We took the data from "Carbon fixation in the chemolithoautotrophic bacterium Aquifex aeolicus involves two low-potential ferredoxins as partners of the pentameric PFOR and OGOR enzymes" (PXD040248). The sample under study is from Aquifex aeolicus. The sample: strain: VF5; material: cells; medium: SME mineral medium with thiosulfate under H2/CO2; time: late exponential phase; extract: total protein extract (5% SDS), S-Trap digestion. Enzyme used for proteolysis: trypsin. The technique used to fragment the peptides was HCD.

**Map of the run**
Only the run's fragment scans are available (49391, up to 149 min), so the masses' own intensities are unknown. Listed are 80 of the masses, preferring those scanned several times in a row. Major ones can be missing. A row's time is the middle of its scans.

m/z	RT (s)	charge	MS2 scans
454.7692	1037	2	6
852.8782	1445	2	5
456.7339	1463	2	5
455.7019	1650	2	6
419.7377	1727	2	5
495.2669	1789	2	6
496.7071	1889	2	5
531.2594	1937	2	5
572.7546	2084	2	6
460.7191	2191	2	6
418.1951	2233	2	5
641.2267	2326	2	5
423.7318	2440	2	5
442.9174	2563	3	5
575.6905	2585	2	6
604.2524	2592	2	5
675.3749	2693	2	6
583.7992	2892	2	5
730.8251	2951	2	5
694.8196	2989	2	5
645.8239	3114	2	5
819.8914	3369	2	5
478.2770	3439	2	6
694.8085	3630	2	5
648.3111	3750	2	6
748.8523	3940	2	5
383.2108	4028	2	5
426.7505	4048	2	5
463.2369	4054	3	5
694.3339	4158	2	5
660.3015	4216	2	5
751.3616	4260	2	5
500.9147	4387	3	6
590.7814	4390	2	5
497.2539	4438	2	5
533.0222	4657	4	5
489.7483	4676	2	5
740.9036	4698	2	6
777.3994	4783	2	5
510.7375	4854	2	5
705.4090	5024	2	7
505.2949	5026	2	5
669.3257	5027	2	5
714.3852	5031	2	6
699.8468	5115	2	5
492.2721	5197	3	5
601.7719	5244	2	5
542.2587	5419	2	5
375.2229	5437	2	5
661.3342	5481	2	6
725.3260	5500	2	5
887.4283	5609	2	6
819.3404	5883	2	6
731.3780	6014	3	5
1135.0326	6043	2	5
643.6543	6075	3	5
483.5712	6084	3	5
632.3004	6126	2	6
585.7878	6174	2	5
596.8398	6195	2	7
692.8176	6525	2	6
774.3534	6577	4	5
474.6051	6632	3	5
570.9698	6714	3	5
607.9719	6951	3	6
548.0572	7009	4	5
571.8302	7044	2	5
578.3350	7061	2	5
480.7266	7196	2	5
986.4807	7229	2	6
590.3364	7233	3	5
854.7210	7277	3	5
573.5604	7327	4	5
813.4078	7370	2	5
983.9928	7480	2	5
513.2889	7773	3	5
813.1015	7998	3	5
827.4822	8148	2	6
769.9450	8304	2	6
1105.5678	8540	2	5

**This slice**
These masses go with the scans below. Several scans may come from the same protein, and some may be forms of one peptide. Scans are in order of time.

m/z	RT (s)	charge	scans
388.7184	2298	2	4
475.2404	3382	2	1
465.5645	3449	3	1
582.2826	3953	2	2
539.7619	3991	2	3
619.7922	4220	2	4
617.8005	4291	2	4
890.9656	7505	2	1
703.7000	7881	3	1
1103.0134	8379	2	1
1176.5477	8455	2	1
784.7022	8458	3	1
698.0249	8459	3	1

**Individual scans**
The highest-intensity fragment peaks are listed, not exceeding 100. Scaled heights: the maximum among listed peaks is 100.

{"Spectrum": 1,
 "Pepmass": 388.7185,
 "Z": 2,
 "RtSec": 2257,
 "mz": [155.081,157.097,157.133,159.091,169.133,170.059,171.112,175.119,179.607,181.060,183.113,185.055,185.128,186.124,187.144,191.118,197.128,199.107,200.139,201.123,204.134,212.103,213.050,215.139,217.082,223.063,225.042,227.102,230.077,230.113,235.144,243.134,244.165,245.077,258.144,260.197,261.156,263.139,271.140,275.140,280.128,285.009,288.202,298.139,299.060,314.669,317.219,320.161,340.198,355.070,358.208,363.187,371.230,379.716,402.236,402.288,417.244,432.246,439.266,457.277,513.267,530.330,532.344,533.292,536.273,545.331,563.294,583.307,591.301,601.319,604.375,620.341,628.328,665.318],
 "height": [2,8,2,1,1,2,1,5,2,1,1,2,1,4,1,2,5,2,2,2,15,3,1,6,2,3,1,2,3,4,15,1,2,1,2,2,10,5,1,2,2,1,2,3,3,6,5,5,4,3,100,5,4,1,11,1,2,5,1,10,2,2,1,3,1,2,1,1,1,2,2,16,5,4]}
Best hit: GVYVPGGK, probability 99%
Protein: Histidinol dehydrogenase (hisD, O66976)
Ions assigned: y2 (204.13) | y3 (261.16) | y4 (358.21) | y4++ (179.61) | y5 (457.28) | y6 (620.34) | b2 (157.10) | b3 (320.16) | y2-H2O (186.12) | y4-H2O (340.20) | prec-H2O++ (379.72) | int. PG (155.08) | int. VP-CO (169.13) | int. VP (197.13) | int. PGG (212.10) | int. VY-CO (235.14) | int. VY (263.14)

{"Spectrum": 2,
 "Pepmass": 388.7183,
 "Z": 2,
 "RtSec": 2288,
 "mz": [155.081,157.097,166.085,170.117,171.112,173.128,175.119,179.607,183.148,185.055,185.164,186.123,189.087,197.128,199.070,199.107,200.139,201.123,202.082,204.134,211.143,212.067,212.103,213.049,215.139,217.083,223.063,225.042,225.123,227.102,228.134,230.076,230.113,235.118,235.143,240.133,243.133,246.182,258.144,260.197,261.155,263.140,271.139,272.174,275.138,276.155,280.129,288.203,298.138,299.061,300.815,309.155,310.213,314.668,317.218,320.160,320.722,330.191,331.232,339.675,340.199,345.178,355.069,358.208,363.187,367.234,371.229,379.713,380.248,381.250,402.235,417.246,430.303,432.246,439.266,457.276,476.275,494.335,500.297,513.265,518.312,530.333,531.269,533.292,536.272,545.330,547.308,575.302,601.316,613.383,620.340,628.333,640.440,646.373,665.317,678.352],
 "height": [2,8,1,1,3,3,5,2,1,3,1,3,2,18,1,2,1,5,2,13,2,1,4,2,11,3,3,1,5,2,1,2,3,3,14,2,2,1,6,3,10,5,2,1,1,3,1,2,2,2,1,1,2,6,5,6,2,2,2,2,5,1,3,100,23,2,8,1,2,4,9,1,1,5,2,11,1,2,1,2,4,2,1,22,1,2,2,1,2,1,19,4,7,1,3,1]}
The same precursor as scan 1. Shared peaks include that scan's b2, b3, y2, y3, y4, y4++, y5 and y6.
Best hit: GVYVPGGK, probability 98%
Protein: Histidinol dehydrogenase (hisD, O66976)
Ions assigned: y2 (204.13) | y3 (261.16) | y4 (358.21) | y4++ (179.61) | y5 (457.28) | y6 (620.34) | b2 (157.10) | b3 (320.16) | y2-H2O (186.12) | y4-H2O (340.20) | prec-H2O++ (379.71) | int. PGG (212.10)

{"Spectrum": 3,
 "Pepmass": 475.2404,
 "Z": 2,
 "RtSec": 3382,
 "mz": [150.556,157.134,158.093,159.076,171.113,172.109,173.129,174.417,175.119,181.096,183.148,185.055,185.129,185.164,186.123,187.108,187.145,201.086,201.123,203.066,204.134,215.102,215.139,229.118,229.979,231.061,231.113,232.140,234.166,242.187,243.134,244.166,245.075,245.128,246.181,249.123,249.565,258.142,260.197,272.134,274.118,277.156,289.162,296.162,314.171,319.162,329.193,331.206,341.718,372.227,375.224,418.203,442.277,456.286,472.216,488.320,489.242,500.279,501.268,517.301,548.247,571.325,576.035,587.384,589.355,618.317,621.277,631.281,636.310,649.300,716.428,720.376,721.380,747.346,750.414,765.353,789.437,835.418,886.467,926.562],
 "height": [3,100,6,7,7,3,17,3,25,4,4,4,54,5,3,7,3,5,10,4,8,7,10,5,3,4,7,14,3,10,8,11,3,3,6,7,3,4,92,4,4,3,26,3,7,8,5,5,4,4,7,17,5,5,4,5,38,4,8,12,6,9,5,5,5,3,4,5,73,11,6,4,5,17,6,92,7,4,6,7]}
Best hit: ALEFAENR, probability 99%
Protein: Histidinol dehydrogenase (hisD, O66976)
Ions assigned: y1 (175.12) | y2 (289.16) | y3 (418.20) | y4 (489.24) | y4++ (245.13) | y5 (636.31) | y6 (765.35) | b2 (185.13) | b3 (314.17) | y1-NH3 (158.09) | y2-NH3 (272.13) | y4-NH3 (472.22) | y6-H2O (747.35) | b3-H2O (296.16) | a2 (157.13) | int. AE (201.09) | int. LE-CO (215.14) | int. LE (243.13)

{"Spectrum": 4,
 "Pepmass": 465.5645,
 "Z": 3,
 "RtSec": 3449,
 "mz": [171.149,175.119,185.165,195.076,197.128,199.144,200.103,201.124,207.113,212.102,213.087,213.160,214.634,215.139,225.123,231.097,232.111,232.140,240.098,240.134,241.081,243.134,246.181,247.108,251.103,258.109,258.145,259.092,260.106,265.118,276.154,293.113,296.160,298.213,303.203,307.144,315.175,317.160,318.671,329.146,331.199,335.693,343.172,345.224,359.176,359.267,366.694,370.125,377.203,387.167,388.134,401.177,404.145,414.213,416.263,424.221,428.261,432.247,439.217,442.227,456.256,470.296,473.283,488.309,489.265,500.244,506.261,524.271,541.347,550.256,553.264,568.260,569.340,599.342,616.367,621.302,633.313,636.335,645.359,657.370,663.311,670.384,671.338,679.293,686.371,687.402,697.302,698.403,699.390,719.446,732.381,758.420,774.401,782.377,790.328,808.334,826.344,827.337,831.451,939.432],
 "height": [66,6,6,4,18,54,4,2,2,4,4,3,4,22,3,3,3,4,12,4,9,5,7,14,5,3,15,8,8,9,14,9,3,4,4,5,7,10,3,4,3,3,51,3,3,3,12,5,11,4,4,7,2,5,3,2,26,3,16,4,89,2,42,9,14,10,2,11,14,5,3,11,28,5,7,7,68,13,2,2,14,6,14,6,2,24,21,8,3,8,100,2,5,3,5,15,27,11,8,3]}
Best hit: RGEILEEEYEK, probability 99%
Protein: Histidinol dehydrogenase (hisD, O66976)
Ions assigned: y2 (276.15) | y3 (439.22) | y4 (568.26) | y5 (697.30) | y6 (826.34) | y7 (939.43) | b3 (343.17) | b4 (456.26) | b5 (569.34) | b7++ (414.21) | y2-H2O (258.15) | y5-H2O (679.29) | y6-H2O (808.33) | a3 (315.18) | a4 (428.26) | a5 (541.35) | int. EEE-H2O (370.13) | int. EEE (388.13)

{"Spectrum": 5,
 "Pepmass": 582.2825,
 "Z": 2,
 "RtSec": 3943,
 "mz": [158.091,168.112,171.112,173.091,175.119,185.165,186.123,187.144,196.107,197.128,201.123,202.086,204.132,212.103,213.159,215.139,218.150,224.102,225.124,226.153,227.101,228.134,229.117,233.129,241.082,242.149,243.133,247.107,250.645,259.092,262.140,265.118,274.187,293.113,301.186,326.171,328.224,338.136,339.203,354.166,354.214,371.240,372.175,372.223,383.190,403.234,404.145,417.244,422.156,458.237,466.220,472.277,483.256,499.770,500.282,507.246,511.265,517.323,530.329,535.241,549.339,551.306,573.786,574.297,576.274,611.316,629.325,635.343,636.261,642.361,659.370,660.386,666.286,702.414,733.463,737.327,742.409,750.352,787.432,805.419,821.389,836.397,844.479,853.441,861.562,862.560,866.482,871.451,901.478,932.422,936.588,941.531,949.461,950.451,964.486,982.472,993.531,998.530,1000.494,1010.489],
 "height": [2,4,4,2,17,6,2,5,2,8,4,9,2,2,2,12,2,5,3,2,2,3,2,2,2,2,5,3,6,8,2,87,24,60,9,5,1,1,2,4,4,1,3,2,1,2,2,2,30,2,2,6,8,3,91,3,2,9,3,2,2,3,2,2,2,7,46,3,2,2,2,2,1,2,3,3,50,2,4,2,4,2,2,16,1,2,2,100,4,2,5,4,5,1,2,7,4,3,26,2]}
Best hit: YEEIEPEVR, probability 99%
Protein: Histidinol dehydrogenase (hisD, O66976)
Ions assigned: y1 (175.12) | y2 (274.19) | y3 (403.23) | y4 (500.28) | y4++ (250.65) | y5 (629.33) | y6 (742.41) | y7 (871.45) | y8 (1000.49) | b2 (293.11) | b3 (422.16) | b4 (535.24) | y1-NH3 (158.09) | y4-NH3 (483.26) | y5-H2O (611.32) | y7-H2O (853.44) | b3-H2O (404.15) | a2 (265.12) | a4 (507.25) | int. EV-CO (201.12) | int. EI-CO (215.14) | int. EI-H2O (225.12) | int. EP (227.10) | int. EV (229.12) | int. EE-H2O (241.08) | int. EI (243.13) | int. EE (259.09) | int. PEV (326.17) | int. EEI-H2O (354.17) | int. EEI (372.18)

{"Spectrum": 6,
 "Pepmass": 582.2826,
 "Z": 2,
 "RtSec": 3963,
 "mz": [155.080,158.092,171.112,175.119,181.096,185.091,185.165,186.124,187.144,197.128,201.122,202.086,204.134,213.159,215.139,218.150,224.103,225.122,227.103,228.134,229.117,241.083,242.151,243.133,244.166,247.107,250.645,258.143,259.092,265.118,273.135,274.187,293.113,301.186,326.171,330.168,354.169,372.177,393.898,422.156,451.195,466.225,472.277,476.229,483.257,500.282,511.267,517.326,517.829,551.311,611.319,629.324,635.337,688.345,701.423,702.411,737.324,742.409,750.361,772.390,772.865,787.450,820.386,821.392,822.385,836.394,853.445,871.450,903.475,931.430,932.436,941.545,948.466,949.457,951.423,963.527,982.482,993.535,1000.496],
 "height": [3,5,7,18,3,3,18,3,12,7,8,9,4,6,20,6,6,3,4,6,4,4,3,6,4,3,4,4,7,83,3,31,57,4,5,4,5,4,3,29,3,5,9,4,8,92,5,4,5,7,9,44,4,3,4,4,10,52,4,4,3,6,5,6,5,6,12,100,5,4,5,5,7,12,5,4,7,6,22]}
The same precursor as scan 5 and at about the same time. Shared peaks include that scan's y1, y2, y4, y4++, y5, y6, y7 and y8.
Best hit: YEEIEPEVR, probability 99%
Protein: Histidinol dehydrogenase (hisD, O66976)
Ions assigned: y1 (175.12) | y2 (274.19) | y4 (500.28) | y4++ (250.65) | y5 (629.32) | y6 (742.41) | y7 (871.45) | y8 (1000.50) | b2 (293.11) | b3 (422.16) | y1-NH3 (158.09) | y4-NH3 (483.26) | y5-H2O (611.32) | y7-H2O (853.45) | y8-H2O (982.48) | a2 (265.12) | int. EV-CO (201.12) | int. EI-CO (215.14) | int. EI-H2O (225.12) | int. EP (227.10) | int. EV (229.12) | int. EE-H2O (241.08) | int. EI (243.13) | int. EE (259.09) | int. PEV (326.17) | int. EEI (372.18)

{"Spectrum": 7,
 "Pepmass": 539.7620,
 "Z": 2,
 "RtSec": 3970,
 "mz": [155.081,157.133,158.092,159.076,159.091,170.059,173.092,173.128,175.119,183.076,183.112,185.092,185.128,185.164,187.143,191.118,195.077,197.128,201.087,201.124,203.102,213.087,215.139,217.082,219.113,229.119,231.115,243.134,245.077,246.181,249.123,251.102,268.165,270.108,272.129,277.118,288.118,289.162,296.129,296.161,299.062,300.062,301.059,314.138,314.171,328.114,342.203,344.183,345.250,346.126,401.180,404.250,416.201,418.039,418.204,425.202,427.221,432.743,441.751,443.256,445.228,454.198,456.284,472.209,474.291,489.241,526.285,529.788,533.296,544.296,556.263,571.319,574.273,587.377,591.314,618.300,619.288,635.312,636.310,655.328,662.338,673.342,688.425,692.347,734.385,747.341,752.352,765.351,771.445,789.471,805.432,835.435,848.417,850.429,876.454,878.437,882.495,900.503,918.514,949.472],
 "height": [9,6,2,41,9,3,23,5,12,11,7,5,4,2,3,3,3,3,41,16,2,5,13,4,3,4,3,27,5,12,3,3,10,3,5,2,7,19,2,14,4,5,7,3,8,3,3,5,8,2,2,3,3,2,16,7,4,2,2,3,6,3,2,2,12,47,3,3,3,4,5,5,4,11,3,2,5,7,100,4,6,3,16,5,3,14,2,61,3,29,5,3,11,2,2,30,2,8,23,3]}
Relative to scan 3, the neutral mass is about 129.04 Da heavier. Recurring here: scan 3's y1, y2, y3, y4, y5 and y6. Shifted by that mass: scan 3's b2 to 314.17 (b3 here).
Best hit: EALEFAENR, probability 99%
Protein: Histidinol dehydrogenase (hisD, O66976)
Ions assigned: y1 (175.12) | y2 (289.16) | y3 (418.20) | y4 (489.24) | y5 (636.31) | y6 (765.35) | y7 (878.44) | y8 (949.47) | b2 (201.09) | b3 (314.17) | y1-NH3 (158.09) | y3-NH3 (401.18) | y5-H2O (618.30) | y5-NH3 (619.29) | y6-H2O (747.34) | b2-H2O (183.08) | b3-H2O (296.16) | b4-H2O (425.20) | a2 (173.09) | int. AL-CO (157.13) | int. AL (185.13) | int. FA-CO (191.12) | int. LE-CO (215.14) | int. FA (219.11) | int. LE (243.13) | int. EF-CO (249.12) | int. EF (277.12)
Likely co-fragmented peptide: SAETTLEVVK, 2+, precursor 538.80. Ions: b2 (159.08) | y2 (246.18) | b3 (288.12) | y3 (345.25) | y4 (474.29) | y5 (587.38) | y6 (688.43) | y7 (789.47) | y8 (918.51)

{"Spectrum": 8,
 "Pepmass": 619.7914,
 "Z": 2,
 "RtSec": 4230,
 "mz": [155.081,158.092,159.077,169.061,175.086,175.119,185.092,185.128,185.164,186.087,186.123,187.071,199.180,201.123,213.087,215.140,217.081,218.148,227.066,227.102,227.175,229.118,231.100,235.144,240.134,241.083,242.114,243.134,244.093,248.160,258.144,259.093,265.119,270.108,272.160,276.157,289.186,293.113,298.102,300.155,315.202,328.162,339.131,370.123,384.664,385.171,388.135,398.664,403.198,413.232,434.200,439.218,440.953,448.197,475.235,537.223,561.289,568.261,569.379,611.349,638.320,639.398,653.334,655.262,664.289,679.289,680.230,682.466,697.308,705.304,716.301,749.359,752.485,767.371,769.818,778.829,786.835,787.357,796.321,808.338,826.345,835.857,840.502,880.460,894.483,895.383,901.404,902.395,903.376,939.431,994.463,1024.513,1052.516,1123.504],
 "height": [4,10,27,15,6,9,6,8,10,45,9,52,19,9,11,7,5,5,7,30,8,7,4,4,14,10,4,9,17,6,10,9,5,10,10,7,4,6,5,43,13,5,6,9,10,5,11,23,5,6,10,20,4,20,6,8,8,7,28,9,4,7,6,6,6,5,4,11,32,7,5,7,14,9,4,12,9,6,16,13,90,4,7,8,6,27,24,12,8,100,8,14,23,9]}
Relative to scan 4, the neutral mass is about 156.10 Da lighter. Shared peaks include that scan's y2, y3, y4, y5, y6 and y7. Shifted by that mass: that scan's b3 to 187.07 (b2 here), b4 to 300.16 (b3 here).
Best hit: GEILEEEYEK, probability 99%
Protein: Histidinol dehydrogenase (hisD, O66976)
Ions assigned: y2 (276.16) | y3 (439.22) | y4 (568.26) | y5 (697.31) | y6 (826.35) | y7 (939.43) | y8 (1052.52) | b2 (187.07) | b3 (300.16) | y2-H2O (258.14) | y5-H2O (679.29) | y6-H2O (808.34) | b2-H2O (169.06) | a2 (159.08) | a3 (272.16) | int. EEE-H2O (370.12) | int. EEE (388.14)

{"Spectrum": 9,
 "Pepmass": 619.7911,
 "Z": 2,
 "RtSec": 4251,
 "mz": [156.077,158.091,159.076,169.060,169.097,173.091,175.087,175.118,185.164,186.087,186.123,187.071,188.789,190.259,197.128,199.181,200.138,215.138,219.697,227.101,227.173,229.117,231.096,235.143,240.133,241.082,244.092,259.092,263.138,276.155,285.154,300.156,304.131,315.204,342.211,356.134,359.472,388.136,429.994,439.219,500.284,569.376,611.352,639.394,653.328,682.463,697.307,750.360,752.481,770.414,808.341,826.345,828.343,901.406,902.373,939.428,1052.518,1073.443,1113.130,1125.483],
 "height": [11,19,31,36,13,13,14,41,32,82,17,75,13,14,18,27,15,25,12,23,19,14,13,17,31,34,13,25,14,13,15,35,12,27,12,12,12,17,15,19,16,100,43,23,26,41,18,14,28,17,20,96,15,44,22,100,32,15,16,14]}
The same precursor as scan 8 and at about the same time. The peaks in common include that scan's b2, b3, y2, y3, y5, y6, y7 and y8.
Best hit: GEILEEEYEK, probability 99%
Protein: Histidinol dehydrogenase (hisD, O66976)
Ions assigned: y2 (276.16) | y3 (439.22) | y5 (697.31) | y6 (826.35) | y7 (939.43) | y8 (1052.52) | b2 (187.07) | b3 (300.16) | y6-H2O (808.34) | b2-H2O (169.06) | a2 (159.08) | int. EEE (388.14)

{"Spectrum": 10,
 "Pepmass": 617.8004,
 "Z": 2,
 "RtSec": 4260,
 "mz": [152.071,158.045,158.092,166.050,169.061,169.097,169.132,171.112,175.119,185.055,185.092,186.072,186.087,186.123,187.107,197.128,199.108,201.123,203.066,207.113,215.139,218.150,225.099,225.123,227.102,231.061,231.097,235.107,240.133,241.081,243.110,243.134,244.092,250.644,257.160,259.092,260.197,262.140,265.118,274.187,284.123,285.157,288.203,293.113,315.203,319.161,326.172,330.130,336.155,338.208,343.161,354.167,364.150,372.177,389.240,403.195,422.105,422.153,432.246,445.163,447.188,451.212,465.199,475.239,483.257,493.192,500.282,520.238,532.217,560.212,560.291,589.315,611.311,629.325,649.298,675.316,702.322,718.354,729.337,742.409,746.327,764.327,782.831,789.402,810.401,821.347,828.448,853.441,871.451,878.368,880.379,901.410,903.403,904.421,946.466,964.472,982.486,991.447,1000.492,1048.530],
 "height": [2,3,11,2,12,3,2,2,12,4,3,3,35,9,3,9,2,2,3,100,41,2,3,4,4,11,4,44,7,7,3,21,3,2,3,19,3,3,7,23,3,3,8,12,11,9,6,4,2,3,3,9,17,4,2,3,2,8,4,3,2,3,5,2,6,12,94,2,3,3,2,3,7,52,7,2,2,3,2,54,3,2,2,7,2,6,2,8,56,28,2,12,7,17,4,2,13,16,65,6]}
Compared with scan 6, the neutral mass is about 71.04 Da heavier. Shared peaks include that scan's y1, y2, y4, y5, y6, y7 and y8. Moved by the same mass: scan 6's b2 to 364.15 (b3 here), b3 to 493.19 (b4 here).
Best hit: AYEEIEPEVR, probability 99%
Protein: Histidinol dehydrogenase (hisD, O66976)
Ions assigned: y1 (175.12) | y2 (274.19) | y4 (500.28) | y5 (629.33) | y6 (742.41) | y7 (871.45) | y8 (1000.49) | b2 (235.11) | b3 (364.15) | b4 (493.19) | y1-NH3 (158.09) | y2-NH3 (257.16) | y4-NH3 (483.26) | y5-H2O (611.31) | y7-H2O (853.44) | y8-H2O (982.49) | a2 (207.11) | a3 (336.16) | a4 (465.20) | int. EP-CO (199.11) | int. EI-CO (215.14) | int. EI-H2O (225.12) | int. EP (227.10) | int. EE-CO (231.10) | int. EE-H2O (241.08) | int. EI (243.13) | int. EE (259.09) | int. YE-CO (265.12) | int. YE (293.11) | int. PEV (326.17) | int. EEI-H2O (354.17) | int. EEI (372.18) | int. YEE (422.15)

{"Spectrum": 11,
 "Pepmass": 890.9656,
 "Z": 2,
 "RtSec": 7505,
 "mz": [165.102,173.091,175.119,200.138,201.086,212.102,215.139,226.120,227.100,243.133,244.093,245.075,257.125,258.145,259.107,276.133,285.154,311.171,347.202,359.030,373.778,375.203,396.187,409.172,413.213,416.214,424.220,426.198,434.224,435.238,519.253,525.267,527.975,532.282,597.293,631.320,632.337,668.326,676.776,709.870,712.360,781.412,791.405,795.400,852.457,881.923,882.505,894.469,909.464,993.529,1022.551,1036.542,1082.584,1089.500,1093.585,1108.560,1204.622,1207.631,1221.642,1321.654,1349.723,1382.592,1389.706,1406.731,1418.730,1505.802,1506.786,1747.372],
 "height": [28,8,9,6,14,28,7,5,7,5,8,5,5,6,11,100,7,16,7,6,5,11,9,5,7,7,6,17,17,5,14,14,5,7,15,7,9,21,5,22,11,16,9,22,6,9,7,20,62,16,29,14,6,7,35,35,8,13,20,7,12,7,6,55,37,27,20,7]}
Best hit: FQVGGAQAIGALAYGTEK, probability 99%
Protein: Histidinol dehydrogenase (hisD, O66976)
Ions assigned: y4 (434.22) | y5 (597.29) | y6 (668.33) | y7 (781.41) | y8 (852.46) | y9 (909.46) | y10 (1022.55) | y11 (1093.59) | y12 (1221.64) | y14 (1349.72) | y15 (1406.73) | b2 (276.13) | b3 (375.20) | b16 (1505.80) | y2-H2O (258.15) | y4-H2O (416.21) | y12-NH3 (1204.62) | y15-NH3 (1389.71) | b2-NH3 (259.11) | a3 (347.20) | int. GAQ (257.13) | int. QVG (285.15)

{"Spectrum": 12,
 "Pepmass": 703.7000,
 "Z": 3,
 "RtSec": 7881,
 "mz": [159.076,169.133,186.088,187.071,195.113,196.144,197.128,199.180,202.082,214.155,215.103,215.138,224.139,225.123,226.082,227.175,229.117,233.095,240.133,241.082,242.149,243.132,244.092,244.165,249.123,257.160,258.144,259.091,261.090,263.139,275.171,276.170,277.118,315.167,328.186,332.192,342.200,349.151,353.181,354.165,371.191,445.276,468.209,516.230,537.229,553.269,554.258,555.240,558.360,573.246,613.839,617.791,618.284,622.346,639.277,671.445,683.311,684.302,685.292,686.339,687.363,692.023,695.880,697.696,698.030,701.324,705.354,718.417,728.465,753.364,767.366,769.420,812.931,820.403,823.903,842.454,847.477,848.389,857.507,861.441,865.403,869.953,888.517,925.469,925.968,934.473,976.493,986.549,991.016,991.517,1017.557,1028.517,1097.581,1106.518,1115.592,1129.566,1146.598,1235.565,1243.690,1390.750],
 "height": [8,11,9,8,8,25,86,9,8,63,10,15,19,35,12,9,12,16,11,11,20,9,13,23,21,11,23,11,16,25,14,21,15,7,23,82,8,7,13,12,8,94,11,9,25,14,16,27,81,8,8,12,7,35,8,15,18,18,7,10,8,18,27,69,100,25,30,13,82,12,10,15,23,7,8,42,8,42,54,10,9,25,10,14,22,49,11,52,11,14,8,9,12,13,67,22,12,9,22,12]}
Best hit: QLENSFFKEEEGIILGQK, probability 99%
Protein: Histidinol dehydrogenase (hisD, O66976)
Ions assigned: y2 (275.17) | y3 (332.19) | y4 (445.28) | y5 (558.36) | y6 (671.45) | y7 (728.47) | y8 (857.51) | y9 (986.55) | y10 (1115.59) | y11 (1243.69) | y11++ (622.35) | y12 (1390.75) | y12++ (695.88) | y13++ (769.42) | y14++ (812.93) | y15++ (869.95) | y16++ (934.47) | y17++ (991.02) | b2 (242.15) | b3 (371.19) | y2-H2O (257.16) | y2-NH3 (258.14) | y3-NH3 (315.17) | y10-H2O (1097.58) | y11-NH3++ (613.84) | y12-NH3++ (687.36) | y15-NH3++ (861.44) | y16-H2O++ (925.47) | y16-NH3++ (925.97) | b2-H2O (224.14) | b2-NH3 (225.12) | b3-H2O (353.18) | b3-NH3 (354.17) | b4-NH3 (468.21) | b5-H2O (554.26) | b5-NH3 (555.24) | b6-H2O (701.32) | b7-H2O (848.39) | b8-H2O (976.49) | b9-NH3 (1106.52) | b9-H2O++ (553.27) | b10-NH3 (1235.57) | b10-H2O++ (617.79) | b10-NH3++ (618.28) | b13-H2O++ (767.37) | b14-H2O++ (823.90) | a2 (214.16) | prec-H2O+++ (697.70) | prec-NH3+++ (698.03) | int. EG-CO (159.08) | int. GQ (186.09) | int. EG (187.07) | int. II-CO (199.18) | int. NS (202.08) | int. LE-CO (215.14) | int. EN-H2O (226.08) | int. II (227.18) | int. EE-H2O (241.08) | int. LE (243.13) | int. EN (244.09) | int. EE (259.09) | int. FK (276.17) | int. NSF (349.15) | int. KEEE (516.23) | y17++ M+1 (991.52)

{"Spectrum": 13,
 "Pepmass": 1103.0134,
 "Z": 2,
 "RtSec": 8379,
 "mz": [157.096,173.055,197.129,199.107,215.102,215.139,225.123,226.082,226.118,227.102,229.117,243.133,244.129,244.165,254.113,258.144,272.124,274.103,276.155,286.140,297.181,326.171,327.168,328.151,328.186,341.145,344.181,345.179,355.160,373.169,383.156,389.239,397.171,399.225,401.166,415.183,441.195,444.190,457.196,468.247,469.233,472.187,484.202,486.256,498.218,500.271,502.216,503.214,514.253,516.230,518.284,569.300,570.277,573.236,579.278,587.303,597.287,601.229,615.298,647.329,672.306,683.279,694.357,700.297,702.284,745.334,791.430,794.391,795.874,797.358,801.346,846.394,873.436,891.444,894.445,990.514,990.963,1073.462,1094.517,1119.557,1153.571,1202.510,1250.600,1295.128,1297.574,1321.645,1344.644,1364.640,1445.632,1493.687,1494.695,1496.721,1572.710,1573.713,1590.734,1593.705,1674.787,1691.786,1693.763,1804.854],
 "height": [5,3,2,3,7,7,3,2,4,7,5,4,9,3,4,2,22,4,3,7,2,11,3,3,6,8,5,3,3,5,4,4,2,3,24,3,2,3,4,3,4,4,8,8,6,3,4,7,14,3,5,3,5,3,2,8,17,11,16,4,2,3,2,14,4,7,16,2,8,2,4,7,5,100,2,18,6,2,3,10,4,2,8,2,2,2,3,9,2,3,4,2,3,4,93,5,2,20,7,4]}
Best hit: DGVELTPENMEVPFEELEK, probability 99%
Protein: Histidinol dehydrogenase (hisD, O66976)
Ions assigned: y2 (276.16) | y3 (389.24) | y4 (518.28) | y5 (647.33) | y6 (794.39) | y7 (891.44) | y8 (990.51) | y9 (1119.56) | y10 (1250.60) | y11 (1364.64) | y12 (1493.69) | y13 (1590.73) | y13++ (795.87) | y14 (1691.79) | y14++ (846.39) | y15 (1804.85) | b2 (173.06) | b3 (272.12) | b4 (401.17) | b5 (514.25) | b6 (615.30) | y2-H2O (258.14) | y4-H2O (500.27) | y7-H2O (873.44) | y13-H2O (1572.71) | y13-NH3 (1573.71) | b3-H2O (254.11) | b4-H2O (383.16) | b6-H2O (597.29) | b12-NH3 (1297.57) | a3 (244.13) | a4 (373.17) | a5 (486.26) | a6 (587.30) | int. GV (157.10) | int. VP (197.13) | int. TP (199.11) | int. LT (215.14) | int. EL-H2O (225.12) | int. PE (227.10) | int. VE (229.12) | int. EL (243.13) | int. GVE (286.14) | int. EVP (326.17) | int. TPE (328.15) | int. PEN (341.15) | int. ELT (344.18) | int. GVEL (399.23) | int. PENM (472.19) | int. PFEE (503.21) | int. PENME (601.23) | int. PENMEV (700.30) | y12 M+1 (1494.70)

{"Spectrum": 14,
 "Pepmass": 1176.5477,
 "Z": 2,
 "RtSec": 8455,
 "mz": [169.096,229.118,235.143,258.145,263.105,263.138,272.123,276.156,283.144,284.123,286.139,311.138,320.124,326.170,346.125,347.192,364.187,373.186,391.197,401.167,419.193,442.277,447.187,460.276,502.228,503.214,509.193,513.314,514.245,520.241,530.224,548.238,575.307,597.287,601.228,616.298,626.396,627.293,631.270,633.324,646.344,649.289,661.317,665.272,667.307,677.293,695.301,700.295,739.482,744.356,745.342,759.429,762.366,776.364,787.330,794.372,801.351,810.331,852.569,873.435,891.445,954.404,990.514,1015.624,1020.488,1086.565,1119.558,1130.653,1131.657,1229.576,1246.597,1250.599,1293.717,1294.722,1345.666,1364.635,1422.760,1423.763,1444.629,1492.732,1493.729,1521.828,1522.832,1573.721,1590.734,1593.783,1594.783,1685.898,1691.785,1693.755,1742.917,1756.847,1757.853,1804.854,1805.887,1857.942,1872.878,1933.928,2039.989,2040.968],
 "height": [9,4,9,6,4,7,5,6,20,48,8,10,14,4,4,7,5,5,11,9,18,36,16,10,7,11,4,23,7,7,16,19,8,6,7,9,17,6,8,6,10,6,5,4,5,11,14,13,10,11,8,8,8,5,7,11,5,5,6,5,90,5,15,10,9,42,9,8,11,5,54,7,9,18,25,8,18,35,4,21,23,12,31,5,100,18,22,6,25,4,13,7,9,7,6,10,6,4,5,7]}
Relative to scan 13, the neutral mass is about 147.07 Da heavier. The peaks in common include scan 13's y7, y8, y9, y10, y11, y13, y14 and y15. Moved by the same mass: scan 13's b2 to 320.12 (b3 here), b3 to 419.19 (b4 here), b4 to 548.24 (b5 here), b5 to 661.32 (b6 here), b6 to 762.37 (b7 here).
Best hit: FDGVELTPENMEVPFEELEK, probability 99%
Protein: Histidinol dehydrogenase (hisD, O66976)
Ions assigned: y2 (276.16) | y7 (891.45) | y8 (990.51) | y9 (1119.56) | y10 (1250.60) | y11 (1364.64) | y13 (1590.73) | y14 (1691.79) | y15 (1804.85) | y16 (1933.93) | b2 (263.11) | b3 (320.12) | b4 (419.19) | b5 (548.24) | b6 (661.32) | b7 (762.37) | y2-H2O (258.15) | y7-H2O (873.44) | y13-NH3 (1573.72) | b5-H2O (530.22) | b7-H2O (744.36) | b13-NH3 (1444.63) | a4 (391.20) | a5 (520.24) | a6 (633.32) | int. DGV (272.12) | int. GVE (286.14) | int. EVP (326.17) | int. DGVE (401.17) | int. PFEE (503.21) | int. PENME (601.23) | int. PFEEL (616.30) | int. PENMEV (700.30) | int. PFEELE (745.34)
Likely co-fragmented peptide: VYTEDGYVEYDYLILAPGIR, 2+, precursor 1175.08. Ions: b2 (263.14) | b3 (364.19) | y4 (442.28) | y5 (513.31) | y6 (626.40) | y7 (739.48) | y8 (852.57) | y9 (1015.62) | y10 (1130.65) | y11 (1293.72) | y12 (1422.76) | y13 (1521.83)

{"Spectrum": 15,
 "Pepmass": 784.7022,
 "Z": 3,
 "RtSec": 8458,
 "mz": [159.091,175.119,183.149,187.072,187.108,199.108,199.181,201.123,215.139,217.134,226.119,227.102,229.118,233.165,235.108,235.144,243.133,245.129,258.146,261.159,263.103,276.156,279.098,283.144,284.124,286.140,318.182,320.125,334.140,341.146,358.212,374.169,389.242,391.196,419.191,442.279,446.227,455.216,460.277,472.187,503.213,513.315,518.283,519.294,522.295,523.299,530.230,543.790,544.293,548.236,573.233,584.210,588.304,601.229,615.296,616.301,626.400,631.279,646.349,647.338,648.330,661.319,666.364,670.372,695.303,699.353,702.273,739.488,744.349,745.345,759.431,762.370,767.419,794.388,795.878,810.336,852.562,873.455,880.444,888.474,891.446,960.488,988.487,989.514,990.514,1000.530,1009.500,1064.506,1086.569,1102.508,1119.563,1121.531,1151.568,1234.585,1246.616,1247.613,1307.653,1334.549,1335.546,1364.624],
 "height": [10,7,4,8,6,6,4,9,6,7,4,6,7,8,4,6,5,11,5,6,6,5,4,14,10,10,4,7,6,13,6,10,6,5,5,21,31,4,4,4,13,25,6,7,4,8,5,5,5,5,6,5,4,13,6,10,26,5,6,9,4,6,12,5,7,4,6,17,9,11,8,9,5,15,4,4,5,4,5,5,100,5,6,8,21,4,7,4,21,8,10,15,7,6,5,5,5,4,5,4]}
Same neutral mass as scan 14, at another charge and at about the same time. Recurring here: that scan's b4, b5, b6, b7, y2, y7, y8 and y9.
Best hit: FDGVELTPENMEVPFEELEK, probability 99%
Protein: Histidinol dehydrogenase (hisD, O66976)
Ions assigned: y2 (276.16) | y3 (389.24) | y4 (518.28) | y6 (794.39) | y7 (891.45) | y7++ (446.23) | y8 (990.51) | y9 (1119.56) | y13++ (795.88) | b2 (263.10) | b3 (320.13) | b4 (419.19) | b5 (548.24) | b6 (661.32) | b7 (762.37) | b10 (1102.51) | y2-H2O (258.15) | b5-H2O (530.23) | b7-H2O (744.35) | a2 (235.11) | a4 (391.20) | int. GVE (286.14) | int. PEN (341.15) | int. PFE (374.17) | int. PENM (472.19) | int. PFEE (503.21) | int. PENME (601.23) | int. PFEEL (616.30) | int. PFEELE (745.35)
Likely co-fragmented peptide: VYTEDGYVEYDYLILAPGIR, 3+, precursor 783.73. Ions: y1 (175.12) | y4 (442.28) | y5 (513.32) | y6 (626.40) | y7 (739.49) | y8 (852.56) | b11 (1334.55)

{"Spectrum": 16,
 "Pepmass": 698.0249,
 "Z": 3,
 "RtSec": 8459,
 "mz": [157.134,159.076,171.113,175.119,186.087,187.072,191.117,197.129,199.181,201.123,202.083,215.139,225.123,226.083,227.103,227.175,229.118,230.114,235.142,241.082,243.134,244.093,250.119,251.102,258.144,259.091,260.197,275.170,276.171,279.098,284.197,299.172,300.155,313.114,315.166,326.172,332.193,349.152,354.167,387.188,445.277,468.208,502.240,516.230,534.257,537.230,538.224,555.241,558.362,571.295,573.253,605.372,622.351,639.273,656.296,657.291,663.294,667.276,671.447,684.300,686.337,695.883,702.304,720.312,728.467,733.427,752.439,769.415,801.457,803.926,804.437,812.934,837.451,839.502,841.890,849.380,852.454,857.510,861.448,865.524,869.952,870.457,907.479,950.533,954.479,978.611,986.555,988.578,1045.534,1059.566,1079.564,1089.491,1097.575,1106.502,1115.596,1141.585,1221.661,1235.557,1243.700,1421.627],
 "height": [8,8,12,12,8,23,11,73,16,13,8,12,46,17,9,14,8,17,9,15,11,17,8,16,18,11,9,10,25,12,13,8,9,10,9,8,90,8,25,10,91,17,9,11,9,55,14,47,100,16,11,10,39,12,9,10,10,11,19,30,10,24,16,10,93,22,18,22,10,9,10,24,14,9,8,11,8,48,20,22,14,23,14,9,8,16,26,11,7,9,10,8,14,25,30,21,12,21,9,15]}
Compared with scan 12, the neutral mass is about 17.03 Da lighter. The peaks in common include scan 12's y9, y10, y11, y11++, y12++, y13++, y14++ and y15++. Shifted by that mass: that scan's b2 to 225.12, b3 to 354.17.
Best hit: (pyro)-QLENSFFKEEEGIILGQK, probability 99%
Protein: Histidinol dehydrogenase (hisD, O66976)
Ions assigned: y2 (275.17) | y3 (332.19) | y4 (445.28) | y5 (558.36) | y6 (671.45) | y7 (728.47) | y8 (857.51) | y9 (986.56) | y10 (1115.60) | y11 (1243.70) | y11++ (622.35) | y12++ (695.88) | y13++ (769.42) | y14++ (812.93) | y15++ (869.95) | b2 (225.12) | b3 (354.17) | b4 (468.21) | b5 (555.24) | b6 (702.30) | b7 (849.38) | b10 (1235.56) | b12 (1421.63) | y2-NH3 (258.14) | y3-NH3 (315.17) | y8-H2O (839.50) | y10-H2O (1097.58) | y14-H2O++ (803.93) | y15-NH3++ (861.45) | b5-H2O (537.23) | b6-H2O (684.30) | b9-NH3 (1089.49) | a2 (197.13) | a3 (326.17) | int. EG-CO (159.08) | int. GI (171.11) | int. GQ (186.09) | int. EG (187.07) | int. II-CO (199.18) | int. NS (202.08) | int. LE-CO (215.14) | int. EN-H2O (226.08) | int. II (227.18) | int. EE-H2O (241.08) | int. LE (243.13) | int. EN (244.09) | int. EE (259.09) | int. FK (276.17) | int. GII (284.20) | int. LGQ (299.17) | int. EGI (300.16) | int. NSF (349.15) | int. KEE (387.19) | int. KEEE (516.23) | int. FKEE (534.26) | y15++ M+1 (870.46)

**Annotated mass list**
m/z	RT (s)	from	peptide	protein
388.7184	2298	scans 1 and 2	GVYVPGGK	hisD
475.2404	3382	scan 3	ALEFAENR	hisD
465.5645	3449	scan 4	RGEILEEEYEK	hisD
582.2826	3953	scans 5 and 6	YEEIEPEVR	hisD
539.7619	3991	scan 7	EALEFAENR	hisD
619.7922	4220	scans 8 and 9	GEILEEEYEK	hisD
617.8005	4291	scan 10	AYEEIEPEVR	hisD
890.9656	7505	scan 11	FQVGGAQAIGALAYGTEK	hisD
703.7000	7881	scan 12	QLENSFFKEEEGIILGQK	hisD
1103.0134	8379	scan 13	DGVELTPENMEVPFEELEK	hisD
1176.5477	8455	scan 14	FDGVELTPENMEVPFEELEK	hisD
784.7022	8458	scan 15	FDGVELTPENMEVPFEELEK	hisD
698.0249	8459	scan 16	(pyro)-QLENSFFKEEEGIILGQK	hisD

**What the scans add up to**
- Scans 1, 2, 3, 4, 5, 6, 7, 8, 9, 10, 11, 12, 13, 14, 15 and 16: 11 peptides of Histidinol dehydrogenase (hisD, O66976). These scans cover residues 23-33, 57-95, 103-120, 128-135 and 181-198 of its 426 residues.